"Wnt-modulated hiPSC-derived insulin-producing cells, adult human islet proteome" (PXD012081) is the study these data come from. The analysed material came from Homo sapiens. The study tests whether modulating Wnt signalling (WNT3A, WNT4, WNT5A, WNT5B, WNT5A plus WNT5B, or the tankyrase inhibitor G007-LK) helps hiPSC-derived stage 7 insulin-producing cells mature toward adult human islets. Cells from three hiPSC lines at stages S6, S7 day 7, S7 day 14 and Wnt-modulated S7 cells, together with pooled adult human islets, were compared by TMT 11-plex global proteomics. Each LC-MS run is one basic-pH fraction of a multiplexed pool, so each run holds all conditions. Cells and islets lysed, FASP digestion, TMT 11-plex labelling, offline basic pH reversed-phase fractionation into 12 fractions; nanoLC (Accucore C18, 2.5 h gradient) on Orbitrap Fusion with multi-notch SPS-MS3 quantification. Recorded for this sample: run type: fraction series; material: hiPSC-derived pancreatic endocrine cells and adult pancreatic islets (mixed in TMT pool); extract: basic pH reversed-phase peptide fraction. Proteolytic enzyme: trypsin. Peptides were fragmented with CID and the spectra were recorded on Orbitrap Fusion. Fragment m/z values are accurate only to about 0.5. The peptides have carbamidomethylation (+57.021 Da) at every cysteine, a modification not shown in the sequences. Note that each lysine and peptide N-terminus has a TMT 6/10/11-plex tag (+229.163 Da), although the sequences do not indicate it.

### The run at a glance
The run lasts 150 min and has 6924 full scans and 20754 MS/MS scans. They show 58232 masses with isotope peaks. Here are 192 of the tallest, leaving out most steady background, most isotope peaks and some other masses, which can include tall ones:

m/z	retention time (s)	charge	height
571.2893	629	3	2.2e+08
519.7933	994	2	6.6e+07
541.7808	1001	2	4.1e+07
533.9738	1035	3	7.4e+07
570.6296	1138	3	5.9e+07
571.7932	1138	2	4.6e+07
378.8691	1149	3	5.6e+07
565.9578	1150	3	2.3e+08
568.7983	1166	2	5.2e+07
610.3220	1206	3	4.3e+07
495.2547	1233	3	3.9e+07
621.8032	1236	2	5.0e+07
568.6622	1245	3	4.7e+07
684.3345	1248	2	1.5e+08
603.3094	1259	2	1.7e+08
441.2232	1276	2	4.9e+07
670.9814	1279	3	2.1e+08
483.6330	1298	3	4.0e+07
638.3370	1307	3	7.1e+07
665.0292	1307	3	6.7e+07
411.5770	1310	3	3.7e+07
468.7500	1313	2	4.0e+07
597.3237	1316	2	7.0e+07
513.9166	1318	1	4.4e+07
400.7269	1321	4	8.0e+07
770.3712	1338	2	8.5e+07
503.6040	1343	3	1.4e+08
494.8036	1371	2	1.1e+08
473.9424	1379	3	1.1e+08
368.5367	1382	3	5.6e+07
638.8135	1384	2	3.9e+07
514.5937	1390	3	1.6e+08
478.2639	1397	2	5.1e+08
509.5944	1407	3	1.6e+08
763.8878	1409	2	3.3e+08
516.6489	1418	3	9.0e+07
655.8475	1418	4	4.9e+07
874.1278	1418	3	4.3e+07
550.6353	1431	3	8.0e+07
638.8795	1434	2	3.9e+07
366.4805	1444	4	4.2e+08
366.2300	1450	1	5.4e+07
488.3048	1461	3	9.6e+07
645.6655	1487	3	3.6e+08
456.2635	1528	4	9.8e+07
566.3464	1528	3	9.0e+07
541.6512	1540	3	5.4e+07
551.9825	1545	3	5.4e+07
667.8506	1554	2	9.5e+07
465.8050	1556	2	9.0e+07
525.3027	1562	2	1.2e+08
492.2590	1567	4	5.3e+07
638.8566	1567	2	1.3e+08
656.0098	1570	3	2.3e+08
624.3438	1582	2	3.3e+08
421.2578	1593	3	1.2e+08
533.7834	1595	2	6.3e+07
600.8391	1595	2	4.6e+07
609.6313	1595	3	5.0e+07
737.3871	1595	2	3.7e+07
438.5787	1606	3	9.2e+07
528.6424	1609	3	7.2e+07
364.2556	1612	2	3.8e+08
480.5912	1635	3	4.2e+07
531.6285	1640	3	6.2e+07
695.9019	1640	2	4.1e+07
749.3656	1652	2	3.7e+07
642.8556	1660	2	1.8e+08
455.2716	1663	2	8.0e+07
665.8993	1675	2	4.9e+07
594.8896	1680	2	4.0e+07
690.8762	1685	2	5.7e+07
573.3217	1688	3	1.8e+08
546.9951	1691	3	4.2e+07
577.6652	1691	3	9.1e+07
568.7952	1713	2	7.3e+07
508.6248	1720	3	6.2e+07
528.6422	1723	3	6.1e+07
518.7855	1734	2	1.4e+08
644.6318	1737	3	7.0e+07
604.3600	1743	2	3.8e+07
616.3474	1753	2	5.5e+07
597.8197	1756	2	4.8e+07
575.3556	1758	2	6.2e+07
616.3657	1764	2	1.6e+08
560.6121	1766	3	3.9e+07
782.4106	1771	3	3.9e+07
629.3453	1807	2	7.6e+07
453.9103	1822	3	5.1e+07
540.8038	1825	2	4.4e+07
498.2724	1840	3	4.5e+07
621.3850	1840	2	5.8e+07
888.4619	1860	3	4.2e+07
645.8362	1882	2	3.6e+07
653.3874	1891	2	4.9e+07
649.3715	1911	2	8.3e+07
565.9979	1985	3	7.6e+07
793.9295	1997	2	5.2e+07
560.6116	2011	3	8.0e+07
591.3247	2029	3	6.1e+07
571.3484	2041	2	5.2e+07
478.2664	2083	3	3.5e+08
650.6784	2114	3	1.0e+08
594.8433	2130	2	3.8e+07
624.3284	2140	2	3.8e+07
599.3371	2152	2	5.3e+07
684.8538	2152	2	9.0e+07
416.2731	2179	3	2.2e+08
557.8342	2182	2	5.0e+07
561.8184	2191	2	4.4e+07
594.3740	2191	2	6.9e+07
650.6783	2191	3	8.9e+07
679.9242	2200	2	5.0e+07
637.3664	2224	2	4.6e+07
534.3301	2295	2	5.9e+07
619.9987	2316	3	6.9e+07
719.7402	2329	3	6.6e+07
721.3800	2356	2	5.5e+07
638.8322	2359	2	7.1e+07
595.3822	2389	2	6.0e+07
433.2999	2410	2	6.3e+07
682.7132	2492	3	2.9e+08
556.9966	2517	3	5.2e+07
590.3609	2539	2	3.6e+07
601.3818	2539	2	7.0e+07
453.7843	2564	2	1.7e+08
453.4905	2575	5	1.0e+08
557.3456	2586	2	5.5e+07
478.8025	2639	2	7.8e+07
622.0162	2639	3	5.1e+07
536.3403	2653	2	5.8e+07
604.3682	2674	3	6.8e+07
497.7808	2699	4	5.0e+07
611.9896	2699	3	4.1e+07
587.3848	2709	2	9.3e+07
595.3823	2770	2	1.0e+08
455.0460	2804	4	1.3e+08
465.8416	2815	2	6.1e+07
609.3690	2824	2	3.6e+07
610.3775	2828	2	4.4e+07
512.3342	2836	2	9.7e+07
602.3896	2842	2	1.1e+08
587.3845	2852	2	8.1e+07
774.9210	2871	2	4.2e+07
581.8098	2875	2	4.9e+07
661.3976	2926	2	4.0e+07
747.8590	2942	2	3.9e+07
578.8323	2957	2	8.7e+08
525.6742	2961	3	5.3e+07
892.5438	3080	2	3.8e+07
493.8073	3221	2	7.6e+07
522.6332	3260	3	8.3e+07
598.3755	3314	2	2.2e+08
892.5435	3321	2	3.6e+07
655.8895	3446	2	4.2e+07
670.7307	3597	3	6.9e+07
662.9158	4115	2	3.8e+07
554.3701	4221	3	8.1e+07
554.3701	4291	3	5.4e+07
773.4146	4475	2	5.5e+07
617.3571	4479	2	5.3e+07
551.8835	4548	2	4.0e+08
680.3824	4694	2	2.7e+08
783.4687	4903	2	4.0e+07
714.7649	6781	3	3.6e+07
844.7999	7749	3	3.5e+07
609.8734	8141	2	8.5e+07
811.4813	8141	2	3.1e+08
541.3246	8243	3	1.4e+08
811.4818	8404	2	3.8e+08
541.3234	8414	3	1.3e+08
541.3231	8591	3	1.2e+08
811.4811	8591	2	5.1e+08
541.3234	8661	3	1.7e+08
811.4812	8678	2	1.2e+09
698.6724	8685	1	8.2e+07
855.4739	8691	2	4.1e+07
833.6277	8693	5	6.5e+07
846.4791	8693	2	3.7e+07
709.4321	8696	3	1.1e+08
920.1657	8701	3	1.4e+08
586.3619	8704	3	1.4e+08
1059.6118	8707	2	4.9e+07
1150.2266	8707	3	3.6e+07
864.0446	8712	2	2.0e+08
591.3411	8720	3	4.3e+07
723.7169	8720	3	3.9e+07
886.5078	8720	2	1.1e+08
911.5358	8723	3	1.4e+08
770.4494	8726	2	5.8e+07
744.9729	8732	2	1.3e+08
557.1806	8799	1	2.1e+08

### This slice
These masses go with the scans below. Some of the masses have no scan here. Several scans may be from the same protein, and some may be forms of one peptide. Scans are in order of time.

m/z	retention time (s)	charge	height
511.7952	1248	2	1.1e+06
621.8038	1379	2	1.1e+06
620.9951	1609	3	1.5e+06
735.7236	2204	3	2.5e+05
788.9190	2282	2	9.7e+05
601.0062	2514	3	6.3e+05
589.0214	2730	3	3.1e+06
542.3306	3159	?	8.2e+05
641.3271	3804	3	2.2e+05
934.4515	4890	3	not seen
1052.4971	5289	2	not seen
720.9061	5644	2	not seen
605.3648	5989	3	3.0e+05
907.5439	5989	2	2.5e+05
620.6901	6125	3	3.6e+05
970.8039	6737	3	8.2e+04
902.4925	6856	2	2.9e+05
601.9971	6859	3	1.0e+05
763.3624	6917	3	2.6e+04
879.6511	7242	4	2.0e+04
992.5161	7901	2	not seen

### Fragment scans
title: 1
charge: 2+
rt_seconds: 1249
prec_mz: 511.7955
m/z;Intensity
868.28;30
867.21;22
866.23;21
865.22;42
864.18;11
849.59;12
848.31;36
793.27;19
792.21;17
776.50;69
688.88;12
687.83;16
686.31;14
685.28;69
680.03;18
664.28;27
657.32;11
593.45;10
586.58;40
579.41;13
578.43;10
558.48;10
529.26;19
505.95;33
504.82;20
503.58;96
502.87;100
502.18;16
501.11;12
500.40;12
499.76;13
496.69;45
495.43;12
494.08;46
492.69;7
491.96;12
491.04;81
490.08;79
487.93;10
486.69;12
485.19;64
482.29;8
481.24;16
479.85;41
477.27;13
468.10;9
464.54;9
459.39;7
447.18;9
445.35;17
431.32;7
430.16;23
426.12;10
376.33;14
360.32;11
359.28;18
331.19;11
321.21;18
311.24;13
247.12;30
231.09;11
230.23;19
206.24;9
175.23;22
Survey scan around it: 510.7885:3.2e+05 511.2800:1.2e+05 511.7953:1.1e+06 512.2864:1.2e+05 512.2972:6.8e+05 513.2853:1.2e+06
Peptide call: EAVGVYR, high, 99%
From: Histone-lysine N-methyltransferase 2A (KMT2A, Q03164) (or a close relative)
Peak assignments: [(175.23, "y1"), (331.19, "a1"), (359.28, "b1"), (430.16, "b2"), (431.32, "b2 13C"), (494.08, "y4"), (501.11, "a3"), (502.87, "parent-H2O^2"), (503.58, "parent-NH3^2"), (529.26, "b3"), (593.45, "y5"), (664.28, "y6"), (685.28, "b5"), (686.31, "b5 13C"), (848.31, "b6")]

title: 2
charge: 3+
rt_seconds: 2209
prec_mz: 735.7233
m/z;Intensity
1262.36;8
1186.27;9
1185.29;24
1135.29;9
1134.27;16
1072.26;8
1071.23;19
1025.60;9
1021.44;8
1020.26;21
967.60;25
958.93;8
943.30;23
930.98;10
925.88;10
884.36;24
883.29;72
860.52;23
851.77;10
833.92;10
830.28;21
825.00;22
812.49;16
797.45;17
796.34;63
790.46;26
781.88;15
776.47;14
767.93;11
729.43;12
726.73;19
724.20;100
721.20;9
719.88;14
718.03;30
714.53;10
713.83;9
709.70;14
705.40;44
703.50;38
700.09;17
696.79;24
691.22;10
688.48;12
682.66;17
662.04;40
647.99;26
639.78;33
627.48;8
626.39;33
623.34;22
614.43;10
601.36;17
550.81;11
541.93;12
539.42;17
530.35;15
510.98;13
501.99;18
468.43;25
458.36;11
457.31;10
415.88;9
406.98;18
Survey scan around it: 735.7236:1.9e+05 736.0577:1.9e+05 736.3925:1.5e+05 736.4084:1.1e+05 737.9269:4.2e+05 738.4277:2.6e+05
Peptide call: DGQAQTLQNHSGLSAPVPR, high, 99%
From: Chromodomain-helicase-DNA-binding protein 6 (CHD6, Q8TD26)
Peak assignments: [(510.98, "y10^2"), (626.39, "y6"), (627.48, "y6 13C"), (662.04, "b10^2"), (688.48, "y13^2"), (705.40, "b11^2"), (790.46, "b13^2"), (796.34, "y8"), (797.45, "y8 13C"), (830.28, "b6"), (833.92, "b14^2"), (883.29, "y9"), (884.36, "y9 13C"), (930.98, "y18^2"), (943.30, "b7"), (967.60, "b17^2"), (1020.26, "y10"), (1021.44, "y10 13C"), (1071.23, "b8"), (1072.26, "b8 13C"), (1134.27, "y11"), (1135.29, "y11 13C"), (1185.29, "b9"), (1186.27, "b9 13C"), (1262.36, "y12")]

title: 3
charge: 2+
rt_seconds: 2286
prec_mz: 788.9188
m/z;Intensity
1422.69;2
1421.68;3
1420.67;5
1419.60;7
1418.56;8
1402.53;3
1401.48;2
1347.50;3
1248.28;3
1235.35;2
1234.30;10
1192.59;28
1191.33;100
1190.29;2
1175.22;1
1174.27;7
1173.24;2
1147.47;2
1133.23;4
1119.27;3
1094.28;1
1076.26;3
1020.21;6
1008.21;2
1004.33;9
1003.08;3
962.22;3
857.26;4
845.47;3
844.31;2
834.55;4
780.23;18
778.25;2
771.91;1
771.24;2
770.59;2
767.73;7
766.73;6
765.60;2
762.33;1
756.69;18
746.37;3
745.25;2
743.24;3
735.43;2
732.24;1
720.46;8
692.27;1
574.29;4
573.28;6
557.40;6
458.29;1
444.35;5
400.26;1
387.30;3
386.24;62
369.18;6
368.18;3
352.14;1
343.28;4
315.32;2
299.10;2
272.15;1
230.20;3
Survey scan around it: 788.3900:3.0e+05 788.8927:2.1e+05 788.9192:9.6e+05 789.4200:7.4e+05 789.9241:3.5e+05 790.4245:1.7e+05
Peptide call: LTLYNQNDPNR, high, 99%
From: Endothelin receptor type B (EDNRB, P24530)
Peak assignments: [(343.28, "b1"), (368.18, "y3-H2O"), (369.18, "y3-NH3"), (386.24, "y3"), (387.30, "y3 13C"), (444.35, "b2"), (557.40, "b3"), (720.46, "b4"), (743.24, "y6"), (780.23, "parent-H2O^2"), (834.55, "b5"), (857.26, "y7"), (1191.33, "b8"), (1234.30, "y10"), (1235.35, "y10 13C"), (1402.53, "b10")]

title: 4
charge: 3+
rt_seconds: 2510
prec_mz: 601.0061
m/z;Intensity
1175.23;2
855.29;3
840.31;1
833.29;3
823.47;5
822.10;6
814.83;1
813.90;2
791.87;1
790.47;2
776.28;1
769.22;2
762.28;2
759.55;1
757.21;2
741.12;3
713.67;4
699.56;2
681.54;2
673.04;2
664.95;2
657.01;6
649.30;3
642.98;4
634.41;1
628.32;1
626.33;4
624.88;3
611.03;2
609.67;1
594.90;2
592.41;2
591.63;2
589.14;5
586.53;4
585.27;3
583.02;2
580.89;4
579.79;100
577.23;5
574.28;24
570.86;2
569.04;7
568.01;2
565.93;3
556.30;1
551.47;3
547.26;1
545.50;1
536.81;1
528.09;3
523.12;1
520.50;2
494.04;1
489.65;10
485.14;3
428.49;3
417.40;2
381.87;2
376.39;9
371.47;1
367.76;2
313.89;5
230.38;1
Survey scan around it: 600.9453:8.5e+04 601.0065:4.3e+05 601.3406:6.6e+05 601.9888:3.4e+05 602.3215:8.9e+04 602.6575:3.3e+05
Peptide call: SGM(ox)QIALNDHLK, high, 99%
From: Endothelin receptor type B (EDNRB, P24530)
Peak assignments: [(313.89, "y3^2"), (376.39, "y1"), (428.49, "y5^2"), (489.65, "y11-H2O^3 or y2"), (579.79, "b9-H2O^2"), (626.33, "y3"), (649.30, "b4"), (657.01, "b10^2"), (713.67, "b11^2"), (833.29, "b6"), (855.29, "y5")]

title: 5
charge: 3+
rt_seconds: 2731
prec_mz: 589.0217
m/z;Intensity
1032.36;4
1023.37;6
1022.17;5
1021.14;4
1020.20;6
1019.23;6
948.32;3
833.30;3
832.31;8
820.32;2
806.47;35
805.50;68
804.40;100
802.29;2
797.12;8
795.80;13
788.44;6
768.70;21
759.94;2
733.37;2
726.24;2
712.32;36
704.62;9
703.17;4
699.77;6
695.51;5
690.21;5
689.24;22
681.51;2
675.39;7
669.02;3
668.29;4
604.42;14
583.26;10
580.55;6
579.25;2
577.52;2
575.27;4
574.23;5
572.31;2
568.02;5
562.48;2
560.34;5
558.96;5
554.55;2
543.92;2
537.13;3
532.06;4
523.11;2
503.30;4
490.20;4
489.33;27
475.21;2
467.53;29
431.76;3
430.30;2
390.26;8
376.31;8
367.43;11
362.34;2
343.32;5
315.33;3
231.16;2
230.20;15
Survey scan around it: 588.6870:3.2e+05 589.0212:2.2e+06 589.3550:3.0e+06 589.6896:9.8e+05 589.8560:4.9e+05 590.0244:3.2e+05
Peptide call: ISCLEAEKK, high, 99%
From: Exocyst complex component 1 (EXOC1, Q9NV70)
Peak assignments: [(315.33, "a1"), (367.43, "y2^2"), (376.31, "y1"), (430.30, "b2"), (467.53, "y4^2"), (532.06, "y5^2"), (583.26, "parent-H2O^3"), (695.51, "b8^2"), (712.32, "y8^2"), (832.31, "b5"), (833.30, "b5 13C")]

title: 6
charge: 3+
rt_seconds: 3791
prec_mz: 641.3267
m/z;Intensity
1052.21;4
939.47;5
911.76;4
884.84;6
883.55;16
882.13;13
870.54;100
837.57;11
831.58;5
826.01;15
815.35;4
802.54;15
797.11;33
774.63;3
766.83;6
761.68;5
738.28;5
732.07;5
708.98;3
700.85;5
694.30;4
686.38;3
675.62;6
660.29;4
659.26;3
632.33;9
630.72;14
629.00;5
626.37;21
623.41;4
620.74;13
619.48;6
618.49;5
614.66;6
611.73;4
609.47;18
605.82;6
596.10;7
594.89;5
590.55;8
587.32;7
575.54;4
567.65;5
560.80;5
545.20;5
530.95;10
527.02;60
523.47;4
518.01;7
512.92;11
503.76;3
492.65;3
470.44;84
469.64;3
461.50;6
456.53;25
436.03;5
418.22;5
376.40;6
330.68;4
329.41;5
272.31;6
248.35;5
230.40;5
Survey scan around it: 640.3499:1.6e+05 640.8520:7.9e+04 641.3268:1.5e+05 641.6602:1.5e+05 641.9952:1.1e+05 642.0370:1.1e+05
Peptide call: CSLPDHLPSVGEEPR, high, 99%
From: Choline/ethanolamine kinase (CHKB, Q9Y259)
Peak assignments: [(272.31, "y2"), (436.03, "y8^2"), (470.44, "b6^2"), (527.02, "b7^2"), (575.54, "b8^2"), (587.32, "y5"), (590.55, "b3"), (609.47, "y11-H2O^2"), (618.49, "y11^2"), (686.38, "y6"), (761.68, "b12^2"), (802.54, "b5"), (826.01, "b13^2"), (870.54, "y8"), (939.47, "b6")]

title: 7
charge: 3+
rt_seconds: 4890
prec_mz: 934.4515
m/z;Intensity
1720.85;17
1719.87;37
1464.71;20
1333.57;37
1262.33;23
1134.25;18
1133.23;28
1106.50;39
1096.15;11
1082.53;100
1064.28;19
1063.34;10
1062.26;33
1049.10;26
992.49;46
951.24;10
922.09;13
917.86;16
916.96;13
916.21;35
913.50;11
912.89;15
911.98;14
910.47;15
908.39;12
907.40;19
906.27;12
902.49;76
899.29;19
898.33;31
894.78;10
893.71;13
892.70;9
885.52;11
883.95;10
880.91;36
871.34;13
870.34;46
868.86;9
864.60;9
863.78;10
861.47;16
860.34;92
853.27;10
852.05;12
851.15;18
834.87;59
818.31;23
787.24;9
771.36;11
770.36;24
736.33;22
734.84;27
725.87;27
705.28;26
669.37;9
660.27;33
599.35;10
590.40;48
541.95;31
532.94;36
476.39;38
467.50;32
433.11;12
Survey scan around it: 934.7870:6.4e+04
Peptide call: LQQHQSMPGTMAEAEDLDGGTLSR, high, 99%
From: Exocyst complex component 1 (EXOC1, Q9NV70)
Peak assignments: [(467.50, "y9^2 or b6-H2O^2"), (476.39, "y4 or b6^2"), (541.95, "b7^2"), (590.40, "y6"), (599.35, "b3"), (669.37, "b10^2"), (705.28, "y7"), (734.84, "b11^2"), (736.33, "b4"), (770.36, "b12^2"), (818.31, "y8"), (834.87, "b13^2"), (860.34, "y17^2"), (870.34, "b14^2"), (992.49, "b16^2"), (1049.10, "b17^2"), (1062.26, "y10"), (1063.34, "y10 13C"), (1082.53, "b7"), (1106.50, "b18^2"), (1333.57, "y13"), (1464.71, "y14"), (1719.87, "y17"), (1720.85, "y17 13C")]

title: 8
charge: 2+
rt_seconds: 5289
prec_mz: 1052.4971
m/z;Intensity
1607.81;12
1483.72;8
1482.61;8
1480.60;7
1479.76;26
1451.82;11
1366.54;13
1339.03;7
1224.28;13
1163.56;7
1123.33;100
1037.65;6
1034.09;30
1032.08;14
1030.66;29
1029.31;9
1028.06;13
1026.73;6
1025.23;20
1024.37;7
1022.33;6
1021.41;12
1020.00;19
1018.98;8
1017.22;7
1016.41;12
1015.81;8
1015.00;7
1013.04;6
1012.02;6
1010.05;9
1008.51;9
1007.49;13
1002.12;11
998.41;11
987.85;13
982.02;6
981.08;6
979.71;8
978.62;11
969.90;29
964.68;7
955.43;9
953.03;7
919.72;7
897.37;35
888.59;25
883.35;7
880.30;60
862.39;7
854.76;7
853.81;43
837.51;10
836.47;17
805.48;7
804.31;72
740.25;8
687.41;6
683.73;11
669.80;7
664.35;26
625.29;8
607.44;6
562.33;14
Peptide call: RYDTDQDGWIQVSYE, high, 99%
From: Programmed cell death protein 6 (PDCD6, O75340)
Peak assignments: [(562.33, "b7^2"), (625.29, "y5"), (664.35, "b3"), (683.73, "b9^2"), (804.31, "b11^2"), (853.81, "b12^2"), (862.39, "b5-H2O"), (880.30, "b5"), (897.37, "b13^2"), (1123.33, "b7"), (1163.56, "b8-NH3"), (1224.28, "y10"), (1366.54, "b9"), (1479.76, "b10"), (1480.60, "b10 13C"), (1607.81, "b11")]

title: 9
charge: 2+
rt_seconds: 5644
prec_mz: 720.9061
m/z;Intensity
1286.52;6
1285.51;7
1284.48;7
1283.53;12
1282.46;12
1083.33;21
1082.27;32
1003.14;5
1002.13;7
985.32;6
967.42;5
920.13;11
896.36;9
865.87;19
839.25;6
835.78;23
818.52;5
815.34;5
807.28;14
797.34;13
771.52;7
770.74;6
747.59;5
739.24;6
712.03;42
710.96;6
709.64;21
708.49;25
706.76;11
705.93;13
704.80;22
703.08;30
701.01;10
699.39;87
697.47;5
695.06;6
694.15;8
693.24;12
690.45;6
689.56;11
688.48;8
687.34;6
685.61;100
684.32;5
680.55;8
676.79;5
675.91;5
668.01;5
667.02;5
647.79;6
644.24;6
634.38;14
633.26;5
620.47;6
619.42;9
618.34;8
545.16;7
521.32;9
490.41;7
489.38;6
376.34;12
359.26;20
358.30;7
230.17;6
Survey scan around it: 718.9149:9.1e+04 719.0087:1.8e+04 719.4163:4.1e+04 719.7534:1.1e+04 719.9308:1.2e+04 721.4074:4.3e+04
Peptide call: QYLYVADLAR, high, 99%
From: SID1 transmembrane family member 2 (SIDT2, Q8NBJ9)
Peak assignments: [(359.26, "y3"), (521.32, "b2"), (545.16, "y5"), (634.38, "b3"), (644.24, "y6"), (712.03, "parent-H2O^2"), (797.34, "b4"), (807.28, "y7"), (896.36, "b5"), (967.42, "b6"), (1082.27, "b7")]

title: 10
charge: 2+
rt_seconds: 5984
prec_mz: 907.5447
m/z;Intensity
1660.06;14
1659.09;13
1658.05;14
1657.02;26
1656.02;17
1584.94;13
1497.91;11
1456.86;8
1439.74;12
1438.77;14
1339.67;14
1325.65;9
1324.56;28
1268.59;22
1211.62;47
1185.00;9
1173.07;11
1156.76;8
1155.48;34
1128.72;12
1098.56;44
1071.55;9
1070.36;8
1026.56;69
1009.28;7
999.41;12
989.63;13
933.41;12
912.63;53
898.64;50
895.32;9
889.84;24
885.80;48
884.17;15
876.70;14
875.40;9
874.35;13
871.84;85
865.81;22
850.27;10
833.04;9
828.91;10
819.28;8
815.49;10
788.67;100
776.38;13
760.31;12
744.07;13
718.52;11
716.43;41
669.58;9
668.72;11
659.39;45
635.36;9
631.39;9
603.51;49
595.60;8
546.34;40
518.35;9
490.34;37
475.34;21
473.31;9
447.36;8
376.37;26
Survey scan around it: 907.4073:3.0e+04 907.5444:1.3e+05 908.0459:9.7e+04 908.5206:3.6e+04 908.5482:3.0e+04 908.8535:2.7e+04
Peptide call: SGTALENPVLLNK, high, 99%
From: Ubiquitin-like modifier-activating enzyme ATG7 (ATG7, O95352)
Peak assignments: [(376.37, "y1"), (447.36, "a3"), (473.31, "y2-NH3"), (475.34, "b3"), (490.34, "y2"), (518.35, "a4"), (546.34, "b4"), (603.51, "y3"), (631.39, "a5"), (659.39, "b5"), (716.43, "y4"), (815.49, "y5"), (898.64, "parent-H2O^2"), (912.63, "y6"), (999.41, "b8"), (1026.56, "y7"), (1098.56, "b9"), (1155.48, "y8"), (1211.62, "b10"), (1268.59, "y9"), (1324.56, "b11"), (1325.65, "b11 13C"), (1339.67, "y10"), (1438.77, "b12"), (1439.74, "b12 13C"), (1497.91, "y12")]

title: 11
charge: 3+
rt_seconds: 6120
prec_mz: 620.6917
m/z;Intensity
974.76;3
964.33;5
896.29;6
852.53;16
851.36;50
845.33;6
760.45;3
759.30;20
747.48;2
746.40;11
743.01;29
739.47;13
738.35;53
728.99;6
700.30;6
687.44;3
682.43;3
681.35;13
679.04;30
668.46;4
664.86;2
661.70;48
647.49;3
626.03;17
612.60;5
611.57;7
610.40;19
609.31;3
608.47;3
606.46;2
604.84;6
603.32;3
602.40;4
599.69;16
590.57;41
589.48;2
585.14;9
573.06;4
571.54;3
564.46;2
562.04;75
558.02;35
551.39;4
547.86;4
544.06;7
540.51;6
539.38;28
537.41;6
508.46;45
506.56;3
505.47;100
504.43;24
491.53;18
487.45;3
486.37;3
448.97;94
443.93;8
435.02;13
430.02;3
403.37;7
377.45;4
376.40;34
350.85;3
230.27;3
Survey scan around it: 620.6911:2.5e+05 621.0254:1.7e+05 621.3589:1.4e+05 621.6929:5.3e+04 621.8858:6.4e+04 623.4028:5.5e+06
Peptide call: AGGALCHILGAAYK, high, 99%
From: SWI/SNF complex subunit SMARCC1 (SMARCC1, Q92922)
Peak assignments: [(376.40, "y1"), (377.45, "y1 13C"), (448.97, "b7^2"), (486.37, "b4"), (505.47, "b8^2"), (539.38, "y2"), (540.51, "y2 13C"), (551.39, "y8^2"), (562.04, "b9^2"), (590.57, "b10^2"), (610.40, "y3"), (611.57, "y3 13C"), (626.03, "b11^2"), (661.70, "b12^2"), (681.35, "y4"), (682.43, "y4 13C"), (738.35, "y5"), (739.47, "y5 13C"), (743.01, "b13^2"), (759.30, "b6"), (760.45, "b6 13C"), (851.36, "y6"), (852.53, "y6 13C")]

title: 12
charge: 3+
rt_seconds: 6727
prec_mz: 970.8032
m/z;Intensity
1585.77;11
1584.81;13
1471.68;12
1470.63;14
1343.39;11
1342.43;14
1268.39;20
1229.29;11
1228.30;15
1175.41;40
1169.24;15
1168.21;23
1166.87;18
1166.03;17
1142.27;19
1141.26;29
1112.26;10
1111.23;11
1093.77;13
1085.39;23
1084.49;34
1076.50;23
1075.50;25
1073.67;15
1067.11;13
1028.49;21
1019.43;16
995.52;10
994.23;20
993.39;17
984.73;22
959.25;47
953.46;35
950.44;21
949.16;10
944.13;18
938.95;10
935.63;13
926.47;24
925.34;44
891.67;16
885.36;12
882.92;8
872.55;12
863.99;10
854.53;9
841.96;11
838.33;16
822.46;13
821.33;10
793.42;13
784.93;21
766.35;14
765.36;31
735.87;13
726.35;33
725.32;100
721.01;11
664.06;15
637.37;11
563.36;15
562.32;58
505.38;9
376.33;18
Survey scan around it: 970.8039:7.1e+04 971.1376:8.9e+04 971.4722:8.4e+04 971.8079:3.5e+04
Peptide call: FM(ox)IQGGDFSNQNGTGGESIYGEK, high, 99%
From: Peptidyl-prolyl cis-trans isomerase D (PPID, Q08752)
Peak assignments: [(376.33, "y1"), (505.38, "y2"), (562.32, "y3"), (563.36, "y3 13C"), (637.37, "b3"), (664.06, "y11^2"), (721.01, "y12^2"), (725.32, "y4"), (726.35, "y4 13C"), (735.87, "b11^2"), (765.36, "b4"), (766.35, "b4 13C"), (784.93, "y13^2"), (821.33, "b13^2 or y5-NH3"), (822.46, "b5"), (838.33, "y5"), (841.96, "y14^2"), (885.36, "y15^2"), (925.34, "y6"), (926.47, "y6 13C"), (959.25, "y16^2"), (993.39, "b17^2"), (994.23, "b7"), (1073.67, "y19^2"), (1084.49, "b19-H2O^2"), (1093.77, "b19^2"), (1111.23, "y8"), (1112.26, "y8 13C"), (1141.26, "b8"), (1142.27, "b8 13C"), (1166.03, "b20-H2O^2"), (1175.41, "b20^2"), (1228.30, "b9"), (1229.29, "b9 13C"), (1268.39, "b22^2"), (1342.43, "b10"), (1343.39, "b10 13C"), (1470.63, "b11"), (1471.68, "b11 13C"), (1584.81, "b12"), (1585.77, "b12 13C")]

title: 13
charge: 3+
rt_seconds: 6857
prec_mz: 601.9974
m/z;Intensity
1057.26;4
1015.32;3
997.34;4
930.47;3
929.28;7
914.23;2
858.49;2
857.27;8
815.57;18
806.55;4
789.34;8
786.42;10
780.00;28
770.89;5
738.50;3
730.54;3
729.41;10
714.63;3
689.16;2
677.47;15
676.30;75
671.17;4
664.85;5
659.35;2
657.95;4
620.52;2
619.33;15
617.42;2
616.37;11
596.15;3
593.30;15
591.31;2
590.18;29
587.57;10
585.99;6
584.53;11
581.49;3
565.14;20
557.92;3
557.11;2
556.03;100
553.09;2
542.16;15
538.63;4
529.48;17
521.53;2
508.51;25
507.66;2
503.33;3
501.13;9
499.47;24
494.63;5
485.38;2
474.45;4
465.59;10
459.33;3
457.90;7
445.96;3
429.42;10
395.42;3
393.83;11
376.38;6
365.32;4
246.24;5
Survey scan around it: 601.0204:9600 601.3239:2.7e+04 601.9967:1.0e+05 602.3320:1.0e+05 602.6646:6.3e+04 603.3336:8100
Peptide call: CLLLGAGTLGCNVAR, high, 99%
From: Ubiquitin-like modifier-activating enzyme ATG7 (ATG7, O95352)
Peak assignments: [(246.24, "y2"), (393.83, "b5^2"), (429.42, "b6^2"), (457.90, "b7^2"), (459.33, "y4"), (474.45, "y9^2"), (499.47, "b8-H2O^2"), (503.33, "b2"), (508.51, "b8^2"), (556.03, "b9-H2O^2"), (565.14, "b9^2"), (584.53, "b10-H2O^2"), (593.30, "b10^2"), (616.37, "b3"), (617.42, "b3 13C"), (619.33, "y5"), (620.52, "y5 13C"), (676.30, "y6"), (677.47, "y6 13C"), (729.41, "b4"), (770.89, "b13-H2O^2"), (780.00, "b13^2"), (786.42, "b5"), (789.34, "y7"), (815.57, "b14^2")]

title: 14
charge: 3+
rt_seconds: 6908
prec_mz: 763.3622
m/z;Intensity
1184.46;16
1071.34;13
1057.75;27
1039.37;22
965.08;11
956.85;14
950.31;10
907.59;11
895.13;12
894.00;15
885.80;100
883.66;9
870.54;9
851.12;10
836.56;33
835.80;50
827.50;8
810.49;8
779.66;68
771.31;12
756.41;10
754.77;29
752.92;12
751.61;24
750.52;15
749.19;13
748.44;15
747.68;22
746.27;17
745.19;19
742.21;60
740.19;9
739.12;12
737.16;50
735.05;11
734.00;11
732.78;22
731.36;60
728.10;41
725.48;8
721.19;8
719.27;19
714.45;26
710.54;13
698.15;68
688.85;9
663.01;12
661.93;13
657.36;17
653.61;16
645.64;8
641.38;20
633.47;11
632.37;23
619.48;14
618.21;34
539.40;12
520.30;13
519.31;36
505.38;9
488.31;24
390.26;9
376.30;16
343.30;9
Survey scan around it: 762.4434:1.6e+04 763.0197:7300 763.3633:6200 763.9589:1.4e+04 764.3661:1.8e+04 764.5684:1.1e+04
Peptide call: MASISDQDMDAYLVEQSR, high, 99%
From: Plexin-A3 (PLXNA3, P51805)
Peak assignments: [(390.26, "y3"), (519.31, "y4 or b3"), (618.21, "y5"), (632.37, "b4"), (633.47, "b4 13C"), (698.15, "b11^2"), (728.10, "y12^2"), (731.36, "y6"), (779.66, "b12^2"), (835.80, "b13^2"), (885.80, "b14^2 or y15^2"), (1057.75, "b17^2")]

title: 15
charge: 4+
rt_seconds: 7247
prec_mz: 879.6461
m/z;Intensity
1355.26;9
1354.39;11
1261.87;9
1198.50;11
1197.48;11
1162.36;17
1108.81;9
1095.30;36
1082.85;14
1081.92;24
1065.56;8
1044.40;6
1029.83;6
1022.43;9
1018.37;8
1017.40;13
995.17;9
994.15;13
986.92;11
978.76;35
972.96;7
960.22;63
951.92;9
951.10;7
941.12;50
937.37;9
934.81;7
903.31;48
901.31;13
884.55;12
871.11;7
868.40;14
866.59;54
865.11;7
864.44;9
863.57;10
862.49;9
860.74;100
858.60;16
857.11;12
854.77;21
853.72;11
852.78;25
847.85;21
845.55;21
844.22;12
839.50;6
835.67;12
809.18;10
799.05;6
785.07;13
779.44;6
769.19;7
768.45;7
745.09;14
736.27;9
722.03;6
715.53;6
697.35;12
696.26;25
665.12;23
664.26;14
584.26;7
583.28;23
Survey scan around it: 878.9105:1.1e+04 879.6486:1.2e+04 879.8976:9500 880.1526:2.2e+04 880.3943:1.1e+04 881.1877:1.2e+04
Peptide call: QGYQLAEDGHTCTDIDECAQGAGILCTFR, fairly high, 90%
From: Fibulin-2 (FBLN2, P98095)
Peak assignments: [(583.28, "y4"), (584.26, "y4 13C"), (665.12, "b10^2"), (696.26, "y5"), (697.35, "y5 13C"), (715.53, "b11^2"), (862.49, "a6"), (866.59, "y7"), (903.31, "b14^2"), (937.37, "y8"), (951.10, "b15-H2O^2"), (960.22, "b15^2"), (1017.40, "b16^2"), (1044.40, "y18^2"), (1081.92, "b17^2"), (1197.48, "b19^2"), (1261.87, "b20^2"), (1354.39, "b23^2")]

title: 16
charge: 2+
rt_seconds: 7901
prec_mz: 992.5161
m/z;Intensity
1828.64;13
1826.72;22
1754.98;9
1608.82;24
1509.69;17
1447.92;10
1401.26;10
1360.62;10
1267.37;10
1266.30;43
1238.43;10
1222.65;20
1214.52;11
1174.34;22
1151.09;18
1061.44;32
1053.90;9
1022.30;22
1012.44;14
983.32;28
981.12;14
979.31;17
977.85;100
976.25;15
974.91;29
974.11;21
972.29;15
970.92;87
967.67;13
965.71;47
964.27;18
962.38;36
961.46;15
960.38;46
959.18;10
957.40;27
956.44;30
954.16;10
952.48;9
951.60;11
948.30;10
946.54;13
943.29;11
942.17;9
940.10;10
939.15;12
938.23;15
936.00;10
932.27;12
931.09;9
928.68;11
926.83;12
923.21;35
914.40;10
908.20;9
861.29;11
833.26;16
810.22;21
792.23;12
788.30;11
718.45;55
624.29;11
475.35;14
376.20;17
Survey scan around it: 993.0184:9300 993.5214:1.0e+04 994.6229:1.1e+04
Peptide call: FCSWLVEDNEVK, high, 99%
From: Dynein axonemal assembly factor 9 (DNAAF9, Q5TEA3)
Peak assignments: [(376.20, "y1"), (475.35, "y2"), (624.29, "b3"), (718.45, "y4"), (792.23, "b4-H2O"), (810.22, "b4"), (833.26, "y5"), (923.21, "b5"), (962.38, "y6"), (983.32, "parent-H2O^2"), (1022.30, "b6"), (1061.44, "y7"), (1174.34, "y8"), (1266.30, "b8"), (1267.37, "b8 13C"), (1360.62, "y9"), (1509.69, "b10"), (1608.82, "b11")]

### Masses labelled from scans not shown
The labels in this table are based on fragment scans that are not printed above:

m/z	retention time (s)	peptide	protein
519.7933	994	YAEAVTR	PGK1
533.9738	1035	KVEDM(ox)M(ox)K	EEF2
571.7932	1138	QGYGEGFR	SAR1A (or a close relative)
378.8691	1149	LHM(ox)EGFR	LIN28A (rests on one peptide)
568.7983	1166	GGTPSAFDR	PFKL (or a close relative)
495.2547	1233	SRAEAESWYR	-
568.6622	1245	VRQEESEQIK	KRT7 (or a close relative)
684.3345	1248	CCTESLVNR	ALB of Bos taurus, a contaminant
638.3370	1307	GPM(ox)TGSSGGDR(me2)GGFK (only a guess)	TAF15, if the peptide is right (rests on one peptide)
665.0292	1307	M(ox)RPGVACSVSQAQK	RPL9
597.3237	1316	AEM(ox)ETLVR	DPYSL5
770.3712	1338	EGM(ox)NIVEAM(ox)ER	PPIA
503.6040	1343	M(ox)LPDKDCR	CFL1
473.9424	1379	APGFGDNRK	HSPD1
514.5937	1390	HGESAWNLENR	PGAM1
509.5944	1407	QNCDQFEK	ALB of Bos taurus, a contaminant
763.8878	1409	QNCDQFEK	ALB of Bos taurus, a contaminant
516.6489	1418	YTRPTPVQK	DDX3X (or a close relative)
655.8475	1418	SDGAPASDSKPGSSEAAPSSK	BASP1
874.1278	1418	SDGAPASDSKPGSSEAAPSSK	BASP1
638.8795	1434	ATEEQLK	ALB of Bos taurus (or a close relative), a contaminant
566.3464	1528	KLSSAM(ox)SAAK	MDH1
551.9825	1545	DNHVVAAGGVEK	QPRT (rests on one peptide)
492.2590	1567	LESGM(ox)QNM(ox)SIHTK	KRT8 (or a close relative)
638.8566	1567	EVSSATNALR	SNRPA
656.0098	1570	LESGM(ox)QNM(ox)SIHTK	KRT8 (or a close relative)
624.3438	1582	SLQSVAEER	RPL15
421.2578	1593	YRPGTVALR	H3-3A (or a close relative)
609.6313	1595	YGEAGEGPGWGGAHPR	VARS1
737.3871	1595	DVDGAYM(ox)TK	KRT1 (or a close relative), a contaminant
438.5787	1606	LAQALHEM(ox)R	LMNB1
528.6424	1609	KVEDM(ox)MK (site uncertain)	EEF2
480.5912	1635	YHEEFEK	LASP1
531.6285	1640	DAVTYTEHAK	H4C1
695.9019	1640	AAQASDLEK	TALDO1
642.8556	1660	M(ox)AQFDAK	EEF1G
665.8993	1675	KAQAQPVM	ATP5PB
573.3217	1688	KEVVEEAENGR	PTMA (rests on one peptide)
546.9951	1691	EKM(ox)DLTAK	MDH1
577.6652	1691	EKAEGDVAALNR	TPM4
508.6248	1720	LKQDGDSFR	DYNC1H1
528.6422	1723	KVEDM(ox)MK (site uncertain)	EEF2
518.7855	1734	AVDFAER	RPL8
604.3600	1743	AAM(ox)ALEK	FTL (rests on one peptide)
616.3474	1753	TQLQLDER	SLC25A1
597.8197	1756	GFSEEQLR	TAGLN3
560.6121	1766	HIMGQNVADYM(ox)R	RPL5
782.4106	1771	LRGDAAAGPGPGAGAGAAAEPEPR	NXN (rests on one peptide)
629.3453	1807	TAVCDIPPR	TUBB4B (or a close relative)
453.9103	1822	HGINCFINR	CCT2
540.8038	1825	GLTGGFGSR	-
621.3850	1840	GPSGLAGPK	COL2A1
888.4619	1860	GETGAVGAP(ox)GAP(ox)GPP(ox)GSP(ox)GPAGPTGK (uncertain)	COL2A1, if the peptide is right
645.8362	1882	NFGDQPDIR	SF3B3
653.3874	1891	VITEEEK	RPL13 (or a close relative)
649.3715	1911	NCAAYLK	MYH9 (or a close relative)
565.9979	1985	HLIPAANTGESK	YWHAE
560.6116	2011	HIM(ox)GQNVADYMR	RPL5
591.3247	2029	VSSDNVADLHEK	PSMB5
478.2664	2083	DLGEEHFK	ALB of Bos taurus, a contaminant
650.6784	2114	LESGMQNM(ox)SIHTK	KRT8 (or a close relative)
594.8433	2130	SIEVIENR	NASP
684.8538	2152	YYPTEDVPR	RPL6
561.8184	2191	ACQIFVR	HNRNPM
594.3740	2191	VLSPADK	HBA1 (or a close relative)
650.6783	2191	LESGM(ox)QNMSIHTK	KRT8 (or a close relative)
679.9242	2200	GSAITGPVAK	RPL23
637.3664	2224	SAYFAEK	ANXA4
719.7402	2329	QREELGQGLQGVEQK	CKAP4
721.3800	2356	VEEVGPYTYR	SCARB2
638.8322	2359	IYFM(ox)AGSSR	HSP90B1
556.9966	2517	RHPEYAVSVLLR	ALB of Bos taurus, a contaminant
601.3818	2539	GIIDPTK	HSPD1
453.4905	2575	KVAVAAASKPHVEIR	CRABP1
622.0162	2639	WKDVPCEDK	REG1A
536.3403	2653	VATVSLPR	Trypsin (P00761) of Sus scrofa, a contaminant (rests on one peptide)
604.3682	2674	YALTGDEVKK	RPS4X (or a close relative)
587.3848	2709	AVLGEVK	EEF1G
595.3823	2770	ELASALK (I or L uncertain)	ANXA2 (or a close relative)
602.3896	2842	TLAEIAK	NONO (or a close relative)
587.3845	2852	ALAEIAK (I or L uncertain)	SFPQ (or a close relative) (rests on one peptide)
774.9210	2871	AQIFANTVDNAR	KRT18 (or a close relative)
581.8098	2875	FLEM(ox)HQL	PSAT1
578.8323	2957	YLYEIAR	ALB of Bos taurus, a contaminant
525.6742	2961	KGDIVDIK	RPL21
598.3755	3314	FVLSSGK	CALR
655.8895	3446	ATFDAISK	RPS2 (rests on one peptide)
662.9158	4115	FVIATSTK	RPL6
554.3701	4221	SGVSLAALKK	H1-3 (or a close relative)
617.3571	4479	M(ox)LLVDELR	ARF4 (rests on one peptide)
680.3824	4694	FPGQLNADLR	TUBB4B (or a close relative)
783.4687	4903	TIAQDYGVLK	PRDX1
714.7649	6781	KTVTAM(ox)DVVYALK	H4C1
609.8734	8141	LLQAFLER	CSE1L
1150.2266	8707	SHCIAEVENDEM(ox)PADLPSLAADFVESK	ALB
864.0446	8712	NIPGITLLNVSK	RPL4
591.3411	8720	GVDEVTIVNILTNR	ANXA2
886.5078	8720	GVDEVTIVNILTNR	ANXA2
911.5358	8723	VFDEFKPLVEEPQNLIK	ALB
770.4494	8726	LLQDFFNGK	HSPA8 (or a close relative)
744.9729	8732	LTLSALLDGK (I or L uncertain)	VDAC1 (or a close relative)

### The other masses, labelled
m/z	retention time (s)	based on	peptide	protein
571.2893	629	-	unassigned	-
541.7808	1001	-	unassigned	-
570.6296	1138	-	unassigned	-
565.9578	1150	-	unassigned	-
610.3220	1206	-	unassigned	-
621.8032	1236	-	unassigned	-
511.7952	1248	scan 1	EAVGVYR	KMT2A (or a close relative)
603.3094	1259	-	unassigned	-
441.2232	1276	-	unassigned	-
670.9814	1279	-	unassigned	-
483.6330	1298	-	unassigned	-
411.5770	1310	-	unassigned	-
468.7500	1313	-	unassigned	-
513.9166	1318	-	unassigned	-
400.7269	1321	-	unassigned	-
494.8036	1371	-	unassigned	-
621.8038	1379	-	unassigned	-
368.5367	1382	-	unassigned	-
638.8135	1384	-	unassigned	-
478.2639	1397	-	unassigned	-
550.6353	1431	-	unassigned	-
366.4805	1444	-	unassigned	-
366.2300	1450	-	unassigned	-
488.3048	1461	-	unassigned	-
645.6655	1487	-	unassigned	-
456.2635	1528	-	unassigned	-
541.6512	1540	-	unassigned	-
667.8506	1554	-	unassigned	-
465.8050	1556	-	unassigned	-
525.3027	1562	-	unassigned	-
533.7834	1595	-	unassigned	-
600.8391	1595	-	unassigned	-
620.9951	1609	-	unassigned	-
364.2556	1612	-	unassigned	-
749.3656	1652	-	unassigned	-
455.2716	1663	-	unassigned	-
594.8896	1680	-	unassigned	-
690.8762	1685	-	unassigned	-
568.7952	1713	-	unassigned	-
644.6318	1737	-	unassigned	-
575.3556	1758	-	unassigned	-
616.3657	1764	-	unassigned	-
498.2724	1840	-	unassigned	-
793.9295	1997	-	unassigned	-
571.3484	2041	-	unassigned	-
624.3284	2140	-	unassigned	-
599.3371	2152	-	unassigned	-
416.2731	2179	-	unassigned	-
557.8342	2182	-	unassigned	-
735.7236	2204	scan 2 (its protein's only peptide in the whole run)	DGQAQTLQNHSGLSAPVPR	CHD6 (rests on one peptide)
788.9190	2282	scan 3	LTLYNQNDPNR	EDNRB
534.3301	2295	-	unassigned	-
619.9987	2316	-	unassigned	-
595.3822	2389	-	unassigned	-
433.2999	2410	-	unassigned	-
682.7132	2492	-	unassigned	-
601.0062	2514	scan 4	SGM(ox)QIALNDHLK	EDNRB
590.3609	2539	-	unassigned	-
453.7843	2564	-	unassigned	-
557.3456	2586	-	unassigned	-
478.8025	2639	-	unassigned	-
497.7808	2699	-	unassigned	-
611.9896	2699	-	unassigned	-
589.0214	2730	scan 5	ISCLEAEKK	EXOC1
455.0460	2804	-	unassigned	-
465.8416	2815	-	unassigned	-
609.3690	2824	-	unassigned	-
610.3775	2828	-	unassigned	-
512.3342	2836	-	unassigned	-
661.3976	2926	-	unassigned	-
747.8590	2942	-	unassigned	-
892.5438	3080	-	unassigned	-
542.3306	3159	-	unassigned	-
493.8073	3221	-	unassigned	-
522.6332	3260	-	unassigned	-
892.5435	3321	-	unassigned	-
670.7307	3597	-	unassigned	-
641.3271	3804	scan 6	CSLPDHLPSVGEEPR	CHKB
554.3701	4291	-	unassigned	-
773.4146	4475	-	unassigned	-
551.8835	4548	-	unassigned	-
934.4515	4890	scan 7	LQQHQSMPGTMAEAEDLDGGTLSR	EXOC1
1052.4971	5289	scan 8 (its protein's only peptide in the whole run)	RYDTDQDGWIQVSYE	PDCD6 (rests on one peptide)
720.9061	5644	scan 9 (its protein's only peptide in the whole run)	QYLYVADLAR	SIDT2 (rests on one peptide)
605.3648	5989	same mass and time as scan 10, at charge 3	SGTALENPVLLNK	ATG7
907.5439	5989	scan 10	SGTALENPVLLNK	ATG7
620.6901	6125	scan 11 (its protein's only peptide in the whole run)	AGGALCHILGAAYK	SMARCC1 (rests on one peptide)
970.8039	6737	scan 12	FM(ox)IQGGDFSNQNGTGGESIYGEK	PPID
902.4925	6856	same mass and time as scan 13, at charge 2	CLLLGAGTLGCNVAR	ATG7
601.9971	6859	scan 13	CLLLGAGTLGCNVAR	ATG7
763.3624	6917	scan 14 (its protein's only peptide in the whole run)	MASISDQDMDAYLVEQSR	PLXNA3 (rests on one peptide)
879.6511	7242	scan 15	QGYQLAEDGHTCTDIDECAQGAGILCTFR	FBLN2
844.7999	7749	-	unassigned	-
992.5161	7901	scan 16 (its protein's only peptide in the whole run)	FCSWLVEDNEVK	DNAAF9 (rests on one peptide)
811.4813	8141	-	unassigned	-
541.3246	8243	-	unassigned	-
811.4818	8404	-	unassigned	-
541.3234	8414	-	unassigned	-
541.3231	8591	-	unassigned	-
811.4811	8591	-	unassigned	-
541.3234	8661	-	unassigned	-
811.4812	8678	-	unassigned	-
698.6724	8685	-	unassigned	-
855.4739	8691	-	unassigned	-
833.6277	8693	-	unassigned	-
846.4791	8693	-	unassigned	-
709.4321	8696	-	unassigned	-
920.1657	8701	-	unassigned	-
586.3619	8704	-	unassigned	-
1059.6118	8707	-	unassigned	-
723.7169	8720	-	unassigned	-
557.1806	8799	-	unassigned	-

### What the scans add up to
- Scans 3 and 4: 2 peptides of Endothelin receptor type B (EDNRB, P24530). These scans cover residues 305-316 and 347-357 of its 442 residues.
- Scans 5 and 7: 2 peptides of Exocyst complex component 1 (EXOC1, Q9NV70). These scans cover residues 539-562 and 745-753 of its 894 residues.
- Scans 10 and 13: 2 peptides of Ubiquitin-like modifier-activating enzyme ATG7 (ATG7, O95352). These scans cover residues 118-130 and 358-372 of its 703 residues.